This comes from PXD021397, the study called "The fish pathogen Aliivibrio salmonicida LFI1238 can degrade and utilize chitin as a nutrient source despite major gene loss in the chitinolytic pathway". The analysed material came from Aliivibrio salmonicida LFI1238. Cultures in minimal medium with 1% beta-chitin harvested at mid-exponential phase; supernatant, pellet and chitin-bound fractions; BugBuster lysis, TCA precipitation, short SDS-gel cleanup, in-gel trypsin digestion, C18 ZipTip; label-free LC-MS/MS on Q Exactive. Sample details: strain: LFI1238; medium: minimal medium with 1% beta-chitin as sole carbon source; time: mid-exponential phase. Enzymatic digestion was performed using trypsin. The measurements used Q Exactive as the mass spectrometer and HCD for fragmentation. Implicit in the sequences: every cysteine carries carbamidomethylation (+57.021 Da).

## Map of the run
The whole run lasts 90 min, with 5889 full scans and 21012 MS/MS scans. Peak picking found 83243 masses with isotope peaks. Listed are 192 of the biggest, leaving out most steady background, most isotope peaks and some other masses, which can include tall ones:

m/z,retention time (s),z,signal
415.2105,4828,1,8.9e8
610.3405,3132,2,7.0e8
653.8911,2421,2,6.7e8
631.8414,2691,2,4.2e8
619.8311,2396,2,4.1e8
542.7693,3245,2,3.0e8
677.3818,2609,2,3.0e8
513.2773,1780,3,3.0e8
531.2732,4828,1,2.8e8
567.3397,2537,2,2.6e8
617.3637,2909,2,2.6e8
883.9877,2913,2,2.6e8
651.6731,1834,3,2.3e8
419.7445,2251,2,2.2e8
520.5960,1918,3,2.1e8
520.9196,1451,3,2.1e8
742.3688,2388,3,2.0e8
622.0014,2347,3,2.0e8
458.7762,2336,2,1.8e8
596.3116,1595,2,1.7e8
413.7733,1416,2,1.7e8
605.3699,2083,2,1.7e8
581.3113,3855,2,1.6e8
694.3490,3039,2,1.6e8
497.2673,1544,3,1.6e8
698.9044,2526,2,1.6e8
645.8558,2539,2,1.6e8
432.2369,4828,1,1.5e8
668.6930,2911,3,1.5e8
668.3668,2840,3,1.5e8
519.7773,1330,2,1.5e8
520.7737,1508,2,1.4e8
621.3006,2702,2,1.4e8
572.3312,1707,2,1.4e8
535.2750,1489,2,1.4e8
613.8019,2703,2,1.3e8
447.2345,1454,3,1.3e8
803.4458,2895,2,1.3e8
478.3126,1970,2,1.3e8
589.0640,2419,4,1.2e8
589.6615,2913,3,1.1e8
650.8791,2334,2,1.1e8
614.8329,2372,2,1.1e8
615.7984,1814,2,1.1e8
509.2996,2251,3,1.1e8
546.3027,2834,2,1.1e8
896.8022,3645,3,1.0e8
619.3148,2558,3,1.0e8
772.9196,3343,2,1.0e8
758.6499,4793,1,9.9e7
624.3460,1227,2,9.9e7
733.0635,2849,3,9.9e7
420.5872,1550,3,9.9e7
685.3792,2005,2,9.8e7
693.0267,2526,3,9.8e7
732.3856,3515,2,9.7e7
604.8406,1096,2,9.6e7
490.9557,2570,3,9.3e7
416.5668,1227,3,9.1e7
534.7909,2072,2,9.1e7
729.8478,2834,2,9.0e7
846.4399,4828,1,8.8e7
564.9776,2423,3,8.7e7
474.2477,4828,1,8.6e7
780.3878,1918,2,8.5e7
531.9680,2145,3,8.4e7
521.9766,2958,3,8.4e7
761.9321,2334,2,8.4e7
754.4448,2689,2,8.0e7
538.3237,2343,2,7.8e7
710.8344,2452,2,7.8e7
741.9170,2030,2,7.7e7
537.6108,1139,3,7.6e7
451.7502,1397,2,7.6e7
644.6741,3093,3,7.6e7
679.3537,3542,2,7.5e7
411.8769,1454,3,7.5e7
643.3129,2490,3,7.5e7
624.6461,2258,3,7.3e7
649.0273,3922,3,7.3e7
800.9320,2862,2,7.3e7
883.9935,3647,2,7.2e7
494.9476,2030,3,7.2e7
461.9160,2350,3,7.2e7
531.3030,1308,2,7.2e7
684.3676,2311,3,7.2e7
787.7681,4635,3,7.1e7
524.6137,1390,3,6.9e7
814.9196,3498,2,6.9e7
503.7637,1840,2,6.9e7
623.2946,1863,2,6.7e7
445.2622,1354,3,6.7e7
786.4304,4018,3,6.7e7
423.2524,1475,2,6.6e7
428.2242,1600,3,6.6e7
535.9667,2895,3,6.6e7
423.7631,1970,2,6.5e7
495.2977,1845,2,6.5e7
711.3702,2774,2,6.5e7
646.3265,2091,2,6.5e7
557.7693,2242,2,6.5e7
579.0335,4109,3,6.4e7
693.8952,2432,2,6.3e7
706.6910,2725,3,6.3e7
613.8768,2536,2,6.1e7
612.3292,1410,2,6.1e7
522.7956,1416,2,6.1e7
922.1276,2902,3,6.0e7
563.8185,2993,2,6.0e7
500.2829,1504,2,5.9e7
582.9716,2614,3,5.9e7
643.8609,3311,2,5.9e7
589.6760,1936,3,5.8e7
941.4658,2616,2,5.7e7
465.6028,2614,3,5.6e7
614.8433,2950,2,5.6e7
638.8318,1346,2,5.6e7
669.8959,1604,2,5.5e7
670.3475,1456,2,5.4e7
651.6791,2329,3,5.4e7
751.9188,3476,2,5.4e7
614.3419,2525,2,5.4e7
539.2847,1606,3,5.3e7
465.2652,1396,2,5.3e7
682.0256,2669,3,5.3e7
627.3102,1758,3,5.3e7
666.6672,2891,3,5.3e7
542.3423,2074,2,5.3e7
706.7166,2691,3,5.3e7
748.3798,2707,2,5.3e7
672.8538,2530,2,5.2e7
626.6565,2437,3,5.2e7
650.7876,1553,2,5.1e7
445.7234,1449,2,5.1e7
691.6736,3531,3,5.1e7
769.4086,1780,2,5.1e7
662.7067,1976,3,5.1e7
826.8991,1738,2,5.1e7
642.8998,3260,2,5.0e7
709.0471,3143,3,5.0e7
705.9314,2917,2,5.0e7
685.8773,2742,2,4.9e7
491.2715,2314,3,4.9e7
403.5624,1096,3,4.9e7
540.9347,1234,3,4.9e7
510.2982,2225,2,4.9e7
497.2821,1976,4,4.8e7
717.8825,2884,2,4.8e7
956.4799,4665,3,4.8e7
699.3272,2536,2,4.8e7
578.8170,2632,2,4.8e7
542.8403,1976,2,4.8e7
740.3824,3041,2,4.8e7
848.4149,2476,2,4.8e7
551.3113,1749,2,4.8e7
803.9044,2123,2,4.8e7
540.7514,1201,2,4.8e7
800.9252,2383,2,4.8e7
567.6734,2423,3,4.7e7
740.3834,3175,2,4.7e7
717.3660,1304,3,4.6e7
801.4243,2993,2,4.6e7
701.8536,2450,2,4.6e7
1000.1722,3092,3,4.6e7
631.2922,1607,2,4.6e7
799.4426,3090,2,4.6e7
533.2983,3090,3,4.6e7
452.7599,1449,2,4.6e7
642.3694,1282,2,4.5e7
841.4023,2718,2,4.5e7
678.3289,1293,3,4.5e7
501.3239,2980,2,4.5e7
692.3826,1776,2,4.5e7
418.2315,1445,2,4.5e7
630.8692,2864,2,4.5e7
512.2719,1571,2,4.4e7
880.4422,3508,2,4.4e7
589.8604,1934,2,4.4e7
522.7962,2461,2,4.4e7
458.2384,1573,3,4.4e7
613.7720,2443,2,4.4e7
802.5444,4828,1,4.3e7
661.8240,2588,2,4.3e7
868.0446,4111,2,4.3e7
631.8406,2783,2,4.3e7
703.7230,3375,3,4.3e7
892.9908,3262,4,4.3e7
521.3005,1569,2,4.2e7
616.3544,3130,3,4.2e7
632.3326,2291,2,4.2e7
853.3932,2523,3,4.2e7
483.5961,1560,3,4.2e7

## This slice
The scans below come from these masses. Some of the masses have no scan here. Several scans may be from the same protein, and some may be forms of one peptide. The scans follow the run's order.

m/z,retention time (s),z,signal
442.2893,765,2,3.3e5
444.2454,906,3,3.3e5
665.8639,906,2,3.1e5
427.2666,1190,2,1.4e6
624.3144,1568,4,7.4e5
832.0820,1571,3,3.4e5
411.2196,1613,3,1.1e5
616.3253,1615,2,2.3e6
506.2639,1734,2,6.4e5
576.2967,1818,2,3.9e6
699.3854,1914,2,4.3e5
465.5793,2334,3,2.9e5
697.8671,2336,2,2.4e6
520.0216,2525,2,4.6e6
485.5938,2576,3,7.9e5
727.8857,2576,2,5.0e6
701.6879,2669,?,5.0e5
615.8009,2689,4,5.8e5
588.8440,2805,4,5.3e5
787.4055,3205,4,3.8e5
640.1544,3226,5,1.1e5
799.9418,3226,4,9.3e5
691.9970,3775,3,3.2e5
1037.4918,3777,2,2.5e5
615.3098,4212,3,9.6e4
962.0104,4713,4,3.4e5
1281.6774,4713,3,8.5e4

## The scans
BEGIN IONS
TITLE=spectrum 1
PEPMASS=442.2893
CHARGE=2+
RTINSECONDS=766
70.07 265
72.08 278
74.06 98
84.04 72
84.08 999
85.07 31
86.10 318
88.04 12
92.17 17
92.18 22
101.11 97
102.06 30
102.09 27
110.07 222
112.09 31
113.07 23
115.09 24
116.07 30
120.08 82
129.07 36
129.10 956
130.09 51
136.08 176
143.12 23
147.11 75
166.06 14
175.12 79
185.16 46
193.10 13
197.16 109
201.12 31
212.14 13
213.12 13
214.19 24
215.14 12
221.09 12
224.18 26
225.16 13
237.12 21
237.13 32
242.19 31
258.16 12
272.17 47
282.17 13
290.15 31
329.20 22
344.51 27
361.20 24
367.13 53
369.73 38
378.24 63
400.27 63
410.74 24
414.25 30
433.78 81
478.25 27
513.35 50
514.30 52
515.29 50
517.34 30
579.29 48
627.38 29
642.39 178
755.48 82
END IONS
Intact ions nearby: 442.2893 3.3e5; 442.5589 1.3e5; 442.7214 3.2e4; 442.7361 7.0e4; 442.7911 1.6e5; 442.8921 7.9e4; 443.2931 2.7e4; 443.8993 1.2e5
Peak identities: 147.11 -> y1 +K; 400.27 -> y3 +PR; 513.35 -> y4 +I; 642.39 -> y5 +E; 755.48 -> y6 +I; 378.24 -> y6++; 242.19 -> b2 +KI; 129.10 -> y1-H2O; 130.09 -> y1-NH3; 369.73 -> y6-NH3++; 224.18 -> b2-H2O; 225.16 -> b2-NH3; 101.11 -> a1; 214.19 -> a2; 433.78 -> p-NH3++; 70.07 -> Imm-P; 84.04 -> Imm-E-H2O; 84.08 -> Imm-K-NH3; 86.10 -> Imm-L/I; 102.06 -> Imm-E; 112.09 -> Imm-R-NH3
ID: KIEIPRK (prob. 99%)

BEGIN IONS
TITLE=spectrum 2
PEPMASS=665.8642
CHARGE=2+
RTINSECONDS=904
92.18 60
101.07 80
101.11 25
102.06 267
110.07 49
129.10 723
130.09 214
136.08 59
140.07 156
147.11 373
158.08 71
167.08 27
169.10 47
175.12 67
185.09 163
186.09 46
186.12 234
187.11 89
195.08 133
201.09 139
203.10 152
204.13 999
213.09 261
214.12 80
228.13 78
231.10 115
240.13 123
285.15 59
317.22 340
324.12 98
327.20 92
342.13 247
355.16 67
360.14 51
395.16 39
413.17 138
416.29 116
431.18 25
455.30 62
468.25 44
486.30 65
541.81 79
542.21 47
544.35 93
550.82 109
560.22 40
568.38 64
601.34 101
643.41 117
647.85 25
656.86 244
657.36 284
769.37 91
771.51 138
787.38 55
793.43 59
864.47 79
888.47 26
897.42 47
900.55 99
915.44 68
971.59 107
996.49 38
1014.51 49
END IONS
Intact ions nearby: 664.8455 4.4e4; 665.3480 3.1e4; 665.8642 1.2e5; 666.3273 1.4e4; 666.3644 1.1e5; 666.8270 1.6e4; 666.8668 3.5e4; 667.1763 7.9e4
Peak identities: 147.11 -> y1 +K; 204.13 -> y2 +G; 317.22 -> y3 +I; 416.29 -> y4 +V; 544.35 -> y5 +Q; 643.41 -> y6 +V; 771.51 -> y7 +K; 900.55 -> y8 +E; 971.59 -> y9 +A; 486.30 -> y9++; 550.82 -> y10++ +E; 601.34 -> y11++ +T; 231.10 -> b2 +ET; 360.14 -> b3 +E; 431.18 -> b4 +A; 560.22 -> b5 +E; 787.38 -> b7 +KV; 915.44 -> b8 +Q; 1014.51 -> b9 +V; 129.10 -> y1-H2O; 130.09 -> y1-NH3; 186.12 -> y2-H2O; 187.11 -> y2-NH3; 541.81 -> y10-H2O++; 213.09 -> b2-H2O; 342.13 -> b3-H2O; 413.17 -> b4-H2O; 542.21 -> b5-H2O; 769.37 -> b7-H2O; 897.42 -> b8-H2O; 996.49 -> b9-H2O; 102.06 -> a1; 203.10 -> a2; 656.86 -> p-H2O++; 201.09 -> internal EA; 228.13 -> internal VQ; 327.20 -> internal VQV; 455.30 -> internal KVQV; 101.07 -> Imm-Q; 101.11 -> Imm-K; 657.36 -> p-H2O++ isotope
ID: ETEAEKVQVIGK (prob. 99%)

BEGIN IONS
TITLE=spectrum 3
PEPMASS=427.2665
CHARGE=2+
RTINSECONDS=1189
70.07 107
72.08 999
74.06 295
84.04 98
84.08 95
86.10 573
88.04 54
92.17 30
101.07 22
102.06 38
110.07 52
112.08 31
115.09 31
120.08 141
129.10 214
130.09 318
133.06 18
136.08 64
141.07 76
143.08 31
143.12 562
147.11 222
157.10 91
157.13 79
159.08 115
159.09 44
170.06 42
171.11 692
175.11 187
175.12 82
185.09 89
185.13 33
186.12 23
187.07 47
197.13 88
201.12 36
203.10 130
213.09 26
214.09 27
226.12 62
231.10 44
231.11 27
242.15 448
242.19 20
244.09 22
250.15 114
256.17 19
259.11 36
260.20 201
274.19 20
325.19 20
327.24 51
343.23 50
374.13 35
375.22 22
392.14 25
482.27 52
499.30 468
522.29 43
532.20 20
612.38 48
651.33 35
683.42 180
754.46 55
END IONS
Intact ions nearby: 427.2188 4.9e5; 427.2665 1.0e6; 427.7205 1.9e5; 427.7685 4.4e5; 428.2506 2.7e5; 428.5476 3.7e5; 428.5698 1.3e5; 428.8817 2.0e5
Peak identities: 175.12 -> y1 +R; 274.19 -> y2 +V; 499.30 -> y4 +PQ; 250.15 -> y4++; 612.38 -> y5 +L; 683.42 -> y6 +A; 754.46 -> y7 +A; 171.11 -> b2 +VA; 242.15 -> b3 +A; 482.27 -> y4-NH3; 143.12 -> a2; 115.09 -> internal AA-CO; 143.08 -> internal AA; 157.13 -> internal AL-CO; 185.13 -> internal AL; 226.12 -> internal PQ; 256.17 -> internal AAL; 325.19 -> internal PQV; 70.07 -> Imm-P; 72.08 -> Imm-V; 84.04 -> Imm-Q-NH3; 86.10 -> Imm-L/I; 101.07 -> Imm-Q
ID: VAALPQVR (prob. 99%)

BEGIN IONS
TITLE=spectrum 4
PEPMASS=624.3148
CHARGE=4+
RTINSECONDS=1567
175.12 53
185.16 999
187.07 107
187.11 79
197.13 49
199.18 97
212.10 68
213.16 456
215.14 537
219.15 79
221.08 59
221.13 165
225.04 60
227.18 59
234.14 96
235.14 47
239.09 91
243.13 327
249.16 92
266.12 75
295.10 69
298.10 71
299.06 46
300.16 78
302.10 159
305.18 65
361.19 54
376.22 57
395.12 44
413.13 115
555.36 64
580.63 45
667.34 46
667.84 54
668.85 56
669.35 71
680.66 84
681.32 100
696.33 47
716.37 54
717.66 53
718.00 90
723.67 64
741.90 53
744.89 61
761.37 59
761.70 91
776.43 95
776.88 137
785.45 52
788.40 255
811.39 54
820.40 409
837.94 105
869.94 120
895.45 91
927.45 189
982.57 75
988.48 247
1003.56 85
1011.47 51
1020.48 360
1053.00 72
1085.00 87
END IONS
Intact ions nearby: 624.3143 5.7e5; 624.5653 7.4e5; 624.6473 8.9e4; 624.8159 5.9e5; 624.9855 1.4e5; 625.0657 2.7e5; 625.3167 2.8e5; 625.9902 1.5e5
Peak identities: 234.14 -> y2 +SK; 305.18 -> y3 +A; 376.22 -> y4 +A; 681.32 -> y7 +TGM[Oxidation]; 668.85 -> y12++; 776.88 -> y14++ +SE; 820.40 -> y15++ +S; 869.94 -> y16++ +V; 927.45 -> y17++ +D; 1020.48 -> y19++ +GE; 680.66 -> y19+++; 1085.00 -> y20++ +E; 723.67 -> y20+++; 761.37 -> y21+++ +L; 213.16 -> b2 +VI; 744.89 -> y14-CH4SO++; 788.40 -> y15-CH4SO++; 837.94 -> y16-CH4SO++; 895.45 -> y17-CH4SO++; 988.48 -> y19-CH4SO++; 1011.47 -> y19-H2O++; 1053.00 -> y20-CH4SO++; 185.16 -> a2; 187.07 -> internal EG; 187.11 -> internal VS; 199.18 -> internal IL-CO; 215.14 -> internal LE-CO; 227.18 -> internal IL; 243.13 -> internal LE; 300.16 -> internal LEG; 302.10 -> internal GED; 669.35 -> y12++ isotope; 761.70 -> y21+++ isotope
ID: VILEGEDVSSELRKEETGM[Oxidation]AASK (prob. 99%)

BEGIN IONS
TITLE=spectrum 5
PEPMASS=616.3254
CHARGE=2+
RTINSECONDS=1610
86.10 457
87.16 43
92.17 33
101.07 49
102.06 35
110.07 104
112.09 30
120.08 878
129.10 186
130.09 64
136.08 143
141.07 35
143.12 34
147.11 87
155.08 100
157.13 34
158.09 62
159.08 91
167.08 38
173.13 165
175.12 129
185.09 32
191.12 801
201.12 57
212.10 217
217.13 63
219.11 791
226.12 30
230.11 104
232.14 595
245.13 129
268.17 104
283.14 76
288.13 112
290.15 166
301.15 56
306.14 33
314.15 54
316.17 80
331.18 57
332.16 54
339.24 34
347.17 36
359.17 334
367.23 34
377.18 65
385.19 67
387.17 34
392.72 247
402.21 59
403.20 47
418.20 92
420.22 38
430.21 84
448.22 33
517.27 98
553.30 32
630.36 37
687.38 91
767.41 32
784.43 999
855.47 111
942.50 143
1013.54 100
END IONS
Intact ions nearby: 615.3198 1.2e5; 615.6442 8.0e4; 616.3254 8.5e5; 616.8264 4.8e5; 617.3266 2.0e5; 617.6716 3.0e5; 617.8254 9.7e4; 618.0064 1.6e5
Peak identities: 175.12 -> y1 +R; 232.14 -> y2 +G; 347.17 -> y3 +D; 418.20 -> y4 +A; 517.27 -> y5 +V; 630.36 -> y6 +L; 687.38 -> y7 +G; 784.43 -> y8 +P; 392.72 -> y8++; 855.47 -> y9 +A; 942.50 -> y10 +S; 1013.54 -> y11 +A; 219.11 -> b2 +AF; 290.15 -> b3 +A; 377.18 -> b4 +S; 448.22 -> b5 +A; 158.09 -> y1-NH3; 767.41 -> y8-NH3; 359.17 -> b4-H2O; 430.21 -> b5-H2O; 191.12 -> a2; 420.22 -> a5; 141.07 -> internal AS-H2O; 155.08 -> internal PG; 159.08 -> internal AS; 212.10 -> internal ASA-H2O; 226.12 -> internal APG; 230.11 -> internal ASA; 268.17 -> internal PGL; 288.13 -> internal FAS-H2O; 306.14 -> internal FAS; 367.23 -> internal PGLV; 553.30 -> internal PGLVAD; 86.10 -> Imm-L/I; 112.09 -> Imm-R-NH3; 120.08 -> Imm-F
ID: AFASAPGLVADGR (prob. 99%)

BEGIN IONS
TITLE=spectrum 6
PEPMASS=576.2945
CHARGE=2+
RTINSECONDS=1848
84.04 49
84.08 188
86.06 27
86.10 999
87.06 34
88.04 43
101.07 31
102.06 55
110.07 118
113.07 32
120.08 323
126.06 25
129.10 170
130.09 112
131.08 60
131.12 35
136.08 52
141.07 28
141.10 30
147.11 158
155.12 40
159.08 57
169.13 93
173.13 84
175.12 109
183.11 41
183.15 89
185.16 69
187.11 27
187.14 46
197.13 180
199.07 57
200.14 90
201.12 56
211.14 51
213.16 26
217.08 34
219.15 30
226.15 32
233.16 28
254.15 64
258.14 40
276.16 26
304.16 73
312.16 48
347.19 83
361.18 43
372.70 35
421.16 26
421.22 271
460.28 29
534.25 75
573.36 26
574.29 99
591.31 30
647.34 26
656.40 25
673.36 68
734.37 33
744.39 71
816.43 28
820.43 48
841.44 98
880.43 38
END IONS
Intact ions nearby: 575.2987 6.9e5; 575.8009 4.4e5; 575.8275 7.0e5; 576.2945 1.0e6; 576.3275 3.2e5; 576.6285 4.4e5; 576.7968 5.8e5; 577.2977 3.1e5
Peak identities: 147.11 -> y1 +K; 276.16 -> y2 +E; 347.19 -> y3 +A; 460.28 -> y4 +L; 573.36 -> y5 +L; 880.43 -> y7 +CM[Oxidation]; 159.08 -> b2 +GT; 129.10 -> y1-H2O; 130.09 -> y1-NH3; 258.14 -> y2-H2O; 656.40 -> y6-CH4SO; 816.43 -> y7-CH4SO; 141.07 -> b2-H2O; 254.15 -> b3-H2O; 131.08 -> a2; 421.16 -> internal LCM[Oxidation]; 84.04 -> Imm-E-H2O; 84.08 -> Imm-K-NH3; 86.10 -> Imm-L/I; 102.06 -> Imm-E
ID: GTLCM[Oxidation]LLAEK (prob. 99%)
Probable co-eluting peptide: VPLPPLTEER (2+), giving 175.12 -> y1; 197.13 -> b2; 304.16 -> y2; 534.25 -> y4; 647.34 -> y5; 744.39 -> y6; 841.44 -> y7

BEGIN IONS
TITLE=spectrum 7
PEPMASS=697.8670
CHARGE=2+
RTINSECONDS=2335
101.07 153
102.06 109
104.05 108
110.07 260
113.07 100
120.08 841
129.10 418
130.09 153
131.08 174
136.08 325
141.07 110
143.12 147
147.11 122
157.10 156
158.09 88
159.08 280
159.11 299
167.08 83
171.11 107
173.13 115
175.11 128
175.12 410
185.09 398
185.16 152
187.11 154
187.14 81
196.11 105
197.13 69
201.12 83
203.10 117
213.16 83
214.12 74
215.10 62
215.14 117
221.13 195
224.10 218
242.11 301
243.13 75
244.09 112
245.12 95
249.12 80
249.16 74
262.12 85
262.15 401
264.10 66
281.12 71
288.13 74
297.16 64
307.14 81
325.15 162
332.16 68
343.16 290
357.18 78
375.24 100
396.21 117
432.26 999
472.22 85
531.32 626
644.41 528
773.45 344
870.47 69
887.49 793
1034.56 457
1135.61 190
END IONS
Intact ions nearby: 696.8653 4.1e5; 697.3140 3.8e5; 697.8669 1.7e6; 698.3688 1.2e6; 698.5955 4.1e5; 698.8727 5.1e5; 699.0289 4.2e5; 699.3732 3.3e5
Peak identities: 175.12 -> y1 +R; 262.15 -> y2 +S; 375.24 -> y3 +L; 432.26 -> y4 +G; 531.32 -> y5 +V; 644.41 -> y6 +L; 773.45 -> y7 +E; 887.49 -> y8 +N; 1034.56 -> y9 +F; 1135.61 -> y10 +T; 159.08 -> b2 +GT; 158.09 -> y1-NH3; 245.12 -> y2-NH3; 870.47 -> y8-NH3; 141.07 -> b2-H2O; 242.11 -> b3-H2O; 343.16 -> b4-H2O; 131.08 -> a2; 129.10 -> internal VG-CO; 143.12 -> internal GL-CO; 157.10 -> internal VG; 171.11 -> internal GL; 173.13 -> internal LS-CO; 175.11 -> internal TT-CO; 185.09 -> internal TT-H2O; 185.16 -> internal LV-CO; 201.12 -> internal LS; 203.10 -> internal TT; 213.16 -> internal LV; 215.14 -> internal EL-CO; 221.13 -> internal TF-CO; 243.13 -> internal EL; 244.09 -> internal NE; 249.12 -> internal TF; 262.12 -> internal FN; 357.18 -> internal NEL; 102.06 -> Imm-E; 120.08 -> Imm-F
ID: GTTTFNELVGLSR (prob. 99%)

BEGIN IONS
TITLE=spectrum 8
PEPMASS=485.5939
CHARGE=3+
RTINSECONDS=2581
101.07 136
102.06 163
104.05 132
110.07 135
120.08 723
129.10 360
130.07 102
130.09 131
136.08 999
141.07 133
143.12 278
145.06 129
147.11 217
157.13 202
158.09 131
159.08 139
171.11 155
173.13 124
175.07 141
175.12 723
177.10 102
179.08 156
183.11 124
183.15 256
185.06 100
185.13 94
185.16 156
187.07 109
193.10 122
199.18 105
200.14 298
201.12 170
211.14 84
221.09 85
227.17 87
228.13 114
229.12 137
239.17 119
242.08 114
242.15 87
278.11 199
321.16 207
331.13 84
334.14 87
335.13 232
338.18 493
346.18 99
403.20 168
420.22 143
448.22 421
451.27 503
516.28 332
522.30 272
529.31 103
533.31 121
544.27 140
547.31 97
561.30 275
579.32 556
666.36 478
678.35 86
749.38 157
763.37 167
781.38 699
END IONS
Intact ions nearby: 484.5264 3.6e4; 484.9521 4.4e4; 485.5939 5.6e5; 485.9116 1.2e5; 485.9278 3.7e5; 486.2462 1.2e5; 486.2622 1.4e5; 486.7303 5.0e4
Peak identities: 175.12 -> y1 +R; 338.18 -> y2 +Y; 451.27 -> y3 +I; 522.30 -> y4 +A; 579.32 -> y5 +G; 666.36 -> y6 +S; 781.38 -> y7 +D; 171.11 -> b2 +LG; 448.22 -> b4 +YN; 561.30 -> b5 +L; 158.09 -> y1-NH3; 321.16 -> y2-NH3; 763.37 -> y7-H2O; 544.27 -> b5-NH3; 143.12 -> a2; 420.22 -> a4; 533.31 -> a5; 145.06 -> internal SG; 157.13 -> internal AI-CO; 185.13 -> internal AI; 193.10 -> internal GY-CO; 199.18 -> internal LL-CO; 200.14 -> internal NL-CO; 201.12 -> internal LD-CO; 221.09 -> internal GY; 227.17 -> internal LL; 228.13 -> internal NL; 229.12 -> internal LD; 242.15 -> internal GAI; 278.11 -> internal YN; 331.13 -> internal DSGA; 335.13 -> internal GYN; 136.08 -> Imm-Y
ID: LGYNLLDSGAIYR (prob. 99%)

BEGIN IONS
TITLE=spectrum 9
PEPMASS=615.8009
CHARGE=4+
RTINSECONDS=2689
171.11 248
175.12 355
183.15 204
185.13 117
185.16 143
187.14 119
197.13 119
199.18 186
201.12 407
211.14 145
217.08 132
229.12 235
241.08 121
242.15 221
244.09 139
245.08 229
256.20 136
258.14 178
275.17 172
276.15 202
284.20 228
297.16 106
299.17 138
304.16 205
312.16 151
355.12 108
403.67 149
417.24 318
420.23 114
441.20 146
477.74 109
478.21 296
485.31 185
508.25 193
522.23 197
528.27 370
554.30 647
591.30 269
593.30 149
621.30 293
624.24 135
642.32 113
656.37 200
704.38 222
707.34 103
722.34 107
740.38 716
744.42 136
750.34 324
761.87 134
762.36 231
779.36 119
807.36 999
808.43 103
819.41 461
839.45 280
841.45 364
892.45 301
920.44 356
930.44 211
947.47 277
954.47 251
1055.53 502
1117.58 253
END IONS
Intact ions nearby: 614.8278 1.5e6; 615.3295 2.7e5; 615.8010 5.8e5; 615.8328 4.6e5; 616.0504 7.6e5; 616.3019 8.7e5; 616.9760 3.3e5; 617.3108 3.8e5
Peak identities: 175.12 -> y1 +R; 304.16 -> y2 +E; 417.24 -> y3 +L; 554.30 -> y4 +H; 740.38 -> y5 +W; 839.45 -> y6 +V; 420.23 -> y6++; 954.47 -> y7 +D; 477.74 -> y7++; 1055.53 -> y8 +T; 528.27 -> y8++; 642.32 -> y10++ +DI; 522.23 -> b4; 621.30 -> b5 +V; 750.34 -> b6 +E; 807.36 -> b7 +G; 920.44 -> b8 +L; 761.87 -> y12-H2O++; 762.36 -> y12-NH3++; 593.30 -> a5; 722.34 -> a6; 779.36 -> a7; 892.45 -> a8; 171.11 -> internal GL; 201.12 -> internal VE-CO; 217.08 -> internal TD; 229.12 -> internal VE; 242.15 -> internal LQ; 245.08 -> internal ED; 299.17 -> internal GLQ
ID: YRDSVEGLQEDITDVWHLER (prob. 99%)

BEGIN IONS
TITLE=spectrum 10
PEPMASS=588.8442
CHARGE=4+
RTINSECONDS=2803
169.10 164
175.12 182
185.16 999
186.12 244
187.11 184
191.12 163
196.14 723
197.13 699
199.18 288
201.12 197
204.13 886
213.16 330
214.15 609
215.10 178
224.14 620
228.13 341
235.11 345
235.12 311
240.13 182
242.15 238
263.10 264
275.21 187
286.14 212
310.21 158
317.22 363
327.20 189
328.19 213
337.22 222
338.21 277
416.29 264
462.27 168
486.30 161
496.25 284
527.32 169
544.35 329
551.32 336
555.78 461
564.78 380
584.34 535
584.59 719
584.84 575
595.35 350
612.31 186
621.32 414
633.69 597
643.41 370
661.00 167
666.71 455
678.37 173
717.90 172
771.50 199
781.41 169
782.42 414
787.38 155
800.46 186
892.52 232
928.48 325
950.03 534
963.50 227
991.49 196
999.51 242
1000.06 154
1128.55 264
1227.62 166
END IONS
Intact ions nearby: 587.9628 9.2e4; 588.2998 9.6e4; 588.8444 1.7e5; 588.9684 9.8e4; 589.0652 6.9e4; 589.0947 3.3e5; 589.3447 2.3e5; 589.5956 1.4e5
Relative to scan 2, this peptide measures about 1021.63 Da heavier. Shared peaks include scan 2's y2, y3, y4, y5, y6, y7 and y9++.
Peak identities: 204.13 -> y2 +GK; 317.22 -> y3 +I; 416.29 -> y4 +V; 544.35 -> y5 +Q; 643.41 -> y6 +V; 771.50 -> y7 +K; 486.30 -> y9++ +AE; 800.46 -> y14++; 892.52 -> y16++ +AI; 595.35 -> y16+++; 950.03 -> y17++ +D; 633.69 -> y17+++; 666.71 -> y18+++ +V; 242.15 -> b2 +QL; 186.12 -> y2-H2O; 187.11 -> y2-NH3; 527.32 -> y5-NH3; 224.14 -> b2-H2O; 337.22 -> b3-H2O; 338.21 -> b3-NH3; 551.32 -> b5-H2O; 717.90 -> b13-H2O++; 782.42 -> b14-H2O++; 214.15 -> a2; 584.34 -> p-H2O++++; 584.59 -> p-NH3++++; 185.16 -> internal IV-CO; 213.16 -> internal IV; 215.10 -> internal VD; 228.13 -> internal VQ; 286.14 -> internal VDA; 327.20 -> internal VQV; 328.19 -> internal IVD; 584.84 -> p-NH3++++ isotope
ID: QLIVDAIIRETEAEKVQVIGK (prob. 99%)

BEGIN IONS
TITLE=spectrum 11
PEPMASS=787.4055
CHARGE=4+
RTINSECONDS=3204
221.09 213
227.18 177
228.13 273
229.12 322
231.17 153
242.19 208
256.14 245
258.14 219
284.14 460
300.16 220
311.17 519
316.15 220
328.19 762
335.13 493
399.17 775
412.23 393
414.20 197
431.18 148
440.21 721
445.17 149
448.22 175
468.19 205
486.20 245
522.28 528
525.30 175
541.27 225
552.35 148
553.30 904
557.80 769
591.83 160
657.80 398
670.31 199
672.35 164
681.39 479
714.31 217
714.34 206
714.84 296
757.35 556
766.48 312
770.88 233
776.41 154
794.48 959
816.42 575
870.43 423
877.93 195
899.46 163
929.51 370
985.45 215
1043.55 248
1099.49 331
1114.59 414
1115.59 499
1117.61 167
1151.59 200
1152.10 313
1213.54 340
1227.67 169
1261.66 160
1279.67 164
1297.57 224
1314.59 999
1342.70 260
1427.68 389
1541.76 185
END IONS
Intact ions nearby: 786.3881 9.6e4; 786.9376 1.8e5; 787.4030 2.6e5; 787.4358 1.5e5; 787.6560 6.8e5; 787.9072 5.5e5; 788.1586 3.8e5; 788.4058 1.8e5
Peak identities: 412.23 -> y3 +HQK; 541.27 -> y4 +E; 670.31 -> y5 +E; 757.35 -> y6 +S; 870.43 -> y7 +L; 985.45 -> y8 +D; 1099.49 -> y9 +N; 1213.54 -> y10 +N; 1314.59 -> y11 +T; 657.80 -> y11++; 1427.68 -> y12 +I; 714.34 -> y12++; 770.88 -> y13++ +L; 877.93 -> y15++ +DV; 242.19 -> b2 +KI; 552.35 -> b5 +PNV; 681.39 -> b6 +E; 794.48 -> b7 +L; 1279.67 -> b11; 258.14 -> y2-NH3; 1297.57 -> y11-NH3; 1261.66 -> b11-H2O; 766.48 -> a7; 311.17 -> internal PNV; 316.15 -> internal DSI; 328.19 -> internal IDV; 399.17 -> internal PWD; 431.18 -> internal DSID; 440.21 -> internal PNVE; 445.17 -> internal TNND; 486.20 -> internal PWDS; 553.30 -> internal PNVEL; 714.31 -> internal PWDSID; 714.84 -> y12++ isotope
ID: KIPNVELPWDSIDVLITNNDLSEEHQK (prob. 99%)

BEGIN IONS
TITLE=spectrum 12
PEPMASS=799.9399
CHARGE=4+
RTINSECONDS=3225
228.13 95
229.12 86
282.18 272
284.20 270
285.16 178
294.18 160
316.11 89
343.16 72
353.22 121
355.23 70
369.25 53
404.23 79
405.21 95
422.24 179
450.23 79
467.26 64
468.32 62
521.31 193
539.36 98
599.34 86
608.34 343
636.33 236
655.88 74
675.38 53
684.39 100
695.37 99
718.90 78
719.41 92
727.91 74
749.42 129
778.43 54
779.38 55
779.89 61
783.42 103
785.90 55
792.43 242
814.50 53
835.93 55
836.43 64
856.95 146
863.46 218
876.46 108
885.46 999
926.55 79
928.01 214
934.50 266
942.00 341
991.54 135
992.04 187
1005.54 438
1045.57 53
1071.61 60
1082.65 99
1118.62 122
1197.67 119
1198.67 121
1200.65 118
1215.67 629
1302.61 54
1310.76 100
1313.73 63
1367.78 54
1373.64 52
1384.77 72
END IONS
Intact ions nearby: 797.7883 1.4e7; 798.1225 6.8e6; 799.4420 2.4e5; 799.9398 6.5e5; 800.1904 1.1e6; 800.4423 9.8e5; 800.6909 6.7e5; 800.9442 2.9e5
Peak identities: 294.18 -> y2 +FK; 422.24 -> y3 +Q; 521.31 -> y4 +V; 636.33 -> y5 +D; 749.42 -> y6 +L; 863.46 -> y7 +N; 934.50 -> y8 +A; 1005.54 -> y9 +A; 1118.62 -> y10 +L; 1215.67 -> y11 +P; 608.34 -> y11++; 284.20 -> b3 +VLA; 468.32 -> b5 +LA; 539.36 -> b6 +A; 926.55 -> b9 +IHH; 1082.65 -> b11 +GV; 1197.67 -> b12 +D; 599.34 -> b12++; 1310.76 -> b13 +L; 655.88 -> b13++; 1367.78 -> b14 +G; 684.39 -> b14++; 727.91 -> b15++ +S; 792.43 -> b16++ +E; 856.95 -> b17++ +E; 885.46 -> b18++ +G; 942.00 -> b19++ +L; 991.54 -> b20++ +V; 404.23 -> y3-H2O; 405.21 -> y3-NH3; 675.38 -> b14-H2O++; 718.90 -> b15-H2O++; 783.42 -> b16-H2O++; 876.46 -> b18-H2O++; 228.13 -> internal NL; 229.12 -> internal DL; 282.18 -> internal PLA; 316.11 -> internal EEG; 343.16 -> internal NLD; 353.22 -> internal PLAA; 369.25 -> internal LALA; 467.26 -> internal PLAAN; 719.41 -> b15-H2O++ isotope; 992.04 -> b20++ isotope; 1198.67 -> b12 isotope
ID: VLALAAIHHGVDLGSEEGLVPLAANLDVQFK (prob. 99%)

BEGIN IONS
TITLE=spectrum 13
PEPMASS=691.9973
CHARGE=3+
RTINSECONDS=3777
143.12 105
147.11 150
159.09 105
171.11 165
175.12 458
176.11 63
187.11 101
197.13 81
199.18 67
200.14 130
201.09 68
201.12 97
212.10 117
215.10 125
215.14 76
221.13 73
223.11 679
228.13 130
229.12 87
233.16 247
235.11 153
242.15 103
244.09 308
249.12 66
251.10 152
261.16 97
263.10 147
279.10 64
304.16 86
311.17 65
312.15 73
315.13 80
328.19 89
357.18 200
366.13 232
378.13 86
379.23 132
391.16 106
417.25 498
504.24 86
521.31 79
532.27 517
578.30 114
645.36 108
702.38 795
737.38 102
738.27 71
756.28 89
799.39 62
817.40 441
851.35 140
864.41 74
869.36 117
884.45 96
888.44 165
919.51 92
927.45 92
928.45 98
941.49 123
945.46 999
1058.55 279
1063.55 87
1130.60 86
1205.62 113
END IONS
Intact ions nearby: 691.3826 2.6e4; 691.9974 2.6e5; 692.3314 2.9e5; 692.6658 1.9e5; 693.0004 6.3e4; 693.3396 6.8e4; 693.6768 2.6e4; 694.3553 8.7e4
Peak identities: 175.12 -> y1 +R; 304.16 -> y2 +E; 417.25 -> y3 +L; 532.27 -> y4 +D; 645.36 -> y5 +I; 702.38 -> y6 +G; 817.40 -> y7 +D; 888.44 -> y8 +A; 945.46 -> y9 +G; 1058.55 -> y10 +I; 1205.62 -> y11 +F; 251.10 -> b2 +SY; 366.13 -> b3 +D; 756.28 -> b6 +FDQ; 869.36 -> b7 +L; 799.39 -> y7-H2O; 927.45 -> y9-H2O; 738.27 -> b6-H2O; 851.35 -> b7-H2O; 223.11 -> a2; 143.12 -> internal IG-CO; 171.11 -> internal IG; 201.12 -> internal ID-CO; 229.12 -> internal ID; 233.16 -> internal LF-CO; 235.11 -> internal DF-CO; 242.15 -> internal QL; 244.09 -> internal DQ; 261.16 -> internal LF; 263.10 -> internal DF; 279.10 -> internal YD; 357.18 -> internal DQL; 378.13 -> internal DFD; 391.16 -> internal FDQ; 504.24 -> internal FDQL; 928.45 -> y9-H2O isotope
ID: SYDFDQLFIGADGIDLER (prob. 99%)

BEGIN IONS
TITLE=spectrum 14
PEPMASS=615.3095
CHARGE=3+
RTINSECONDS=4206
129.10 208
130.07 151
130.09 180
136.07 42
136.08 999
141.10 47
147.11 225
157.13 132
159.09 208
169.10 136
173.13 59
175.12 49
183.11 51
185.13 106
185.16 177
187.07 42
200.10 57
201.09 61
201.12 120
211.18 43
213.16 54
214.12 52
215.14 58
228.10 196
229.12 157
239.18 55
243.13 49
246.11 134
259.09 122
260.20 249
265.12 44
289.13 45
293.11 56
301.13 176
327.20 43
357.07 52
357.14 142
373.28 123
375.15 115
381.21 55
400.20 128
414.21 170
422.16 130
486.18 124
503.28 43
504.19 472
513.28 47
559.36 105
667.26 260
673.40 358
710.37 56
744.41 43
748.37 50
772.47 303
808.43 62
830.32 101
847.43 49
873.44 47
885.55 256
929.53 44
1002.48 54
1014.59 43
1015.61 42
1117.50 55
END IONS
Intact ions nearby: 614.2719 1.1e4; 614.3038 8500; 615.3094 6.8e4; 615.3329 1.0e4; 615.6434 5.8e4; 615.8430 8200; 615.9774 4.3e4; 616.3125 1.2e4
Peak identities: none made
ID: unassigned

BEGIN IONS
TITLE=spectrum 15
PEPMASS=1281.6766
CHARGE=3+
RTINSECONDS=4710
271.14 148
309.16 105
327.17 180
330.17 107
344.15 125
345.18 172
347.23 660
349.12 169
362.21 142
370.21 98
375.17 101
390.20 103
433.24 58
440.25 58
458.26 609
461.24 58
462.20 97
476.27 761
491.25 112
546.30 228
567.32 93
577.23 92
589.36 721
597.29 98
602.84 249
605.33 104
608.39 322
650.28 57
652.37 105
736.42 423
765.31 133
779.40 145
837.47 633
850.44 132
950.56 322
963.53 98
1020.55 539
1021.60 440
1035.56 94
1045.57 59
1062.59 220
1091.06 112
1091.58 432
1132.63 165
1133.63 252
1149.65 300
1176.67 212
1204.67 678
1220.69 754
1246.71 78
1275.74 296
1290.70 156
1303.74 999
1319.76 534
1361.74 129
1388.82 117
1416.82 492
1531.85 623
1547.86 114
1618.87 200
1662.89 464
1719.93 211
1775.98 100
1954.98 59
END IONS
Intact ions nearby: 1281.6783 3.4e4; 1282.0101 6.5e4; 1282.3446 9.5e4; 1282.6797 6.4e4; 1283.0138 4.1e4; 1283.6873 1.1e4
Peak identities: 347.23 -> y3 +SKL; 476.27 -> y4 +E; 589.36 -> y5 +I; 736.42 -> y6 +F; 837.47 -> y7 +T; 950.56 -> y8 +L; 1021.60 -> y9 +A; 1149.65 -> y10 +Q; 1220.69 -> y11 +A; 1319.76 -> y12 +V; 1547.86 -> y14 +EV; 1662.89 -> y15 +D; 1775.98 -> y16 +I; 608.39 -> b6; 1020.55 -> b10; 1091.58 -> b11 +A; 546.30 -> b11++; 1204.67 -> b12 +L; 602.84 -> b12++; 1303.74 -> b13 +V; 652.37 -> b13++; 1416.82 -> b14 +L; 1531.85 -> b15 +D; 1618.87 -> b16 +S; 1719.93 -> b17 +T; 1091.06 -> b21++; 458.26 -> y4-H2O; 1132.63 -> y10-NH3; 1176.67 -> a12; 1275.74 -> a13; 1388.82 -> a14; 271.14 -> internal AQA; 327.17 -> internal ESK-H2O; 330.17 -> internal IES; 344.15 -> internal DEV; 345.18 -> internal ESK; 349.12 -> internal SM[Oxidation]N; 362.21 -> internal LTF; 370.21 -> internal VAQA; 375.17 -> internal M[Oxidation]NI; 390.20 -> internal FIE; 433.24 -> internal ALTF; 462.20 -> internal SM[Oxidation]NI; 491.25 -> internal TFIE; 597.29 -> internal PAEDAL
ID: AVAPLRPAEDALVLDSTSM[Oxidation]NIDEVVAQALTFIESKL (prob. 99%)

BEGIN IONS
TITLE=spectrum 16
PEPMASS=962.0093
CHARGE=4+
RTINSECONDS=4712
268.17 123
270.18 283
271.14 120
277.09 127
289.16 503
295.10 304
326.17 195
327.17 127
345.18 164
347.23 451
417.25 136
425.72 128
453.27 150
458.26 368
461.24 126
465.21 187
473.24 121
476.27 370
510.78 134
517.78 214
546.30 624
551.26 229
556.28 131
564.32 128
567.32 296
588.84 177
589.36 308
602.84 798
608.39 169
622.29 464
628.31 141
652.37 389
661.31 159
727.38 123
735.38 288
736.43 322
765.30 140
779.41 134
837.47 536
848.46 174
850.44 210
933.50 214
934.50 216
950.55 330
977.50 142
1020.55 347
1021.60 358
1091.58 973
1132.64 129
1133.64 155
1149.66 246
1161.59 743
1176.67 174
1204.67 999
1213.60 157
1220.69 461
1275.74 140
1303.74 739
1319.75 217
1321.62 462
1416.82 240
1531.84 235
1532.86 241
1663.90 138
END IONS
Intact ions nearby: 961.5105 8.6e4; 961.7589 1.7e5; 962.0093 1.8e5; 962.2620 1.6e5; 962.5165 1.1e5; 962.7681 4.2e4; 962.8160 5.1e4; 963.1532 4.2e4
Peak identities: 347.23 -> y3 +SKL; 476.27 -> y4 +E; 589.36 -> y5 +I; 736.43 -> y6 +F; 837.47 -> y7 +T; 950.55 -> y8 +L; 1021.60 -> y9 +A; 1149.66 -> y10 +Q; 1220.69 -> y11 +A; 1319.75 -> y12 +V; 608.39 -> b6; 1020.55 -> b10; 510.78 -> b10++; 1091.58 -> b11 +A; 546.30 -> b11++; 1204.67 -> b12 +L; 602.84 -> b12++; 1303.74 -> b13 +V; 652.37 -> b13++; 1416.82 -> b14 +L; 1531.84 -> b15 +D; 977.50 -> b19++; 458.26 -> y4-H2O; 1176.67 -> a12; 1275.74 -> a13; 268.17 -> internal VAP; 270.18 -> internal VVA; 271.14 -> internal AQA; 327.17 -> internal ESK-H2O; 345.18 -> internal ESK; 1532.86 -> b15 isotope
ID: AVAPLRPAEDALVLDSTSM[Oxidation]NIDEVVAQALTFIESKL at M+2 (prob. 95%); or AVAPLRPAEDALVLDSTSM[Oxidation]N[Deamidated]IDEVVAQALTFIESKL at M+1 (prob. 5%)
Either deamidation, or the instrument picked a heavier isotope.

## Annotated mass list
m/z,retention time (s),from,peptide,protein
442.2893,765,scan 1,KIEIPRK,RNA-binding protein (B6END4)
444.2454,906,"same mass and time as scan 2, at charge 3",ETEAEKVQVIGK,RNA-binding protein (B6END4)
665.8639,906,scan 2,ETEAEKVQVIGK,RNA-binding protein (B6END4)
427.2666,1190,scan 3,VAALPQVR,cmk
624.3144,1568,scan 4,VILEGEDVSSELRKEETGM[Oxidation]AASK,cmk
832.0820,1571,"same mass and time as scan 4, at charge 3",VILEGEDVSSELRKEETGM[Oxidation]AASK,cmk
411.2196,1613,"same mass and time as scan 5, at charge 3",AFASAPGLVADGR,cmk
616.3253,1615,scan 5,AFASAPGLVADGR,cmk
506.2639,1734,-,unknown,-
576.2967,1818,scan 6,GTLCM[Oxidation]LLAEK,cmk
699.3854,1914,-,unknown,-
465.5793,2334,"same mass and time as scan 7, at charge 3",GTTTFNELVGLSR,Glucitol operon repressor (B6EN89)
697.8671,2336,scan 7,GTTTFNELVGLSR,Glucitol operon repressor (B6EN89)
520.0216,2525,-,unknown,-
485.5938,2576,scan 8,LGYNLLDSGAIYR,cmk
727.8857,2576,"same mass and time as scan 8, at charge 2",LGYNLLDSGAIYR,cmk
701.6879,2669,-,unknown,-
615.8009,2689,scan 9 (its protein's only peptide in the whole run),YRDSVEGLQEDITDVWHLER,Transport protein (B6EIP5) (rests on one peptide)
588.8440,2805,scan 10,QLIVDAIIRETEAEKVQVIGK,RNA-binding protein (B6END4)
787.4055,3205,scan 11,KIPNVELPWDSIDVLITNNDLSEEHQK,Glucitol operon repressor (B6EN89)
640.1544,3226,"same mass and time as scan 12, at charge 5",VLALAAIHHGVDLGSEEGLVPLAANLDVQFK,cmk
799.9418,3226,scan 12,VLALAAIHHGVDLGSEEGLVPLAANLDVQFK,cmk
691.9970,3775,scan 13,SYDFDQLFIGADGIDLER,Glucitol operon repressor (B6EN89)
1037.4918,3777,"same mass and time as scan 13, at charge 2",SYDFDQLFIGADGIDLER,Glucitol operon repressor (B6EN89)
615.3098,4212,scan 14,unknown,-
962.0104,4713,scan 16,AVAPLRPAEDALVLDSTSM[Oxidation]NIDEVVAQALTFIESKL at M+2,cmk
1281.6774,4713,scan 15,AVAPLRPAEDALVLDSTSM[Oxidation]NIDEVVAQALTFIESKL,cmk

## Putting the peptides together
- Scans 1, 2 and 10: 3 peptides of RNA-binding protein (VSAL_I0590, B6END4). These scans cover residues 60-80 and 92-98 of its 98 residues.
- Scans 3, 4, 5, 6, 8, 12, 15 and 16: 7 peptides of Cytidylate kinase (cmk, B6EIX9). These scans cover residues 19-72, 80-110, 119-131 and 189-224 of its 224 residues.
- Scans 7, 11 and 13: 3 peptides of Glucitol operon repressor (VSAL_I2823, B6EN89). These scans cover residues 164-194 and 215-241 of its 254 residues.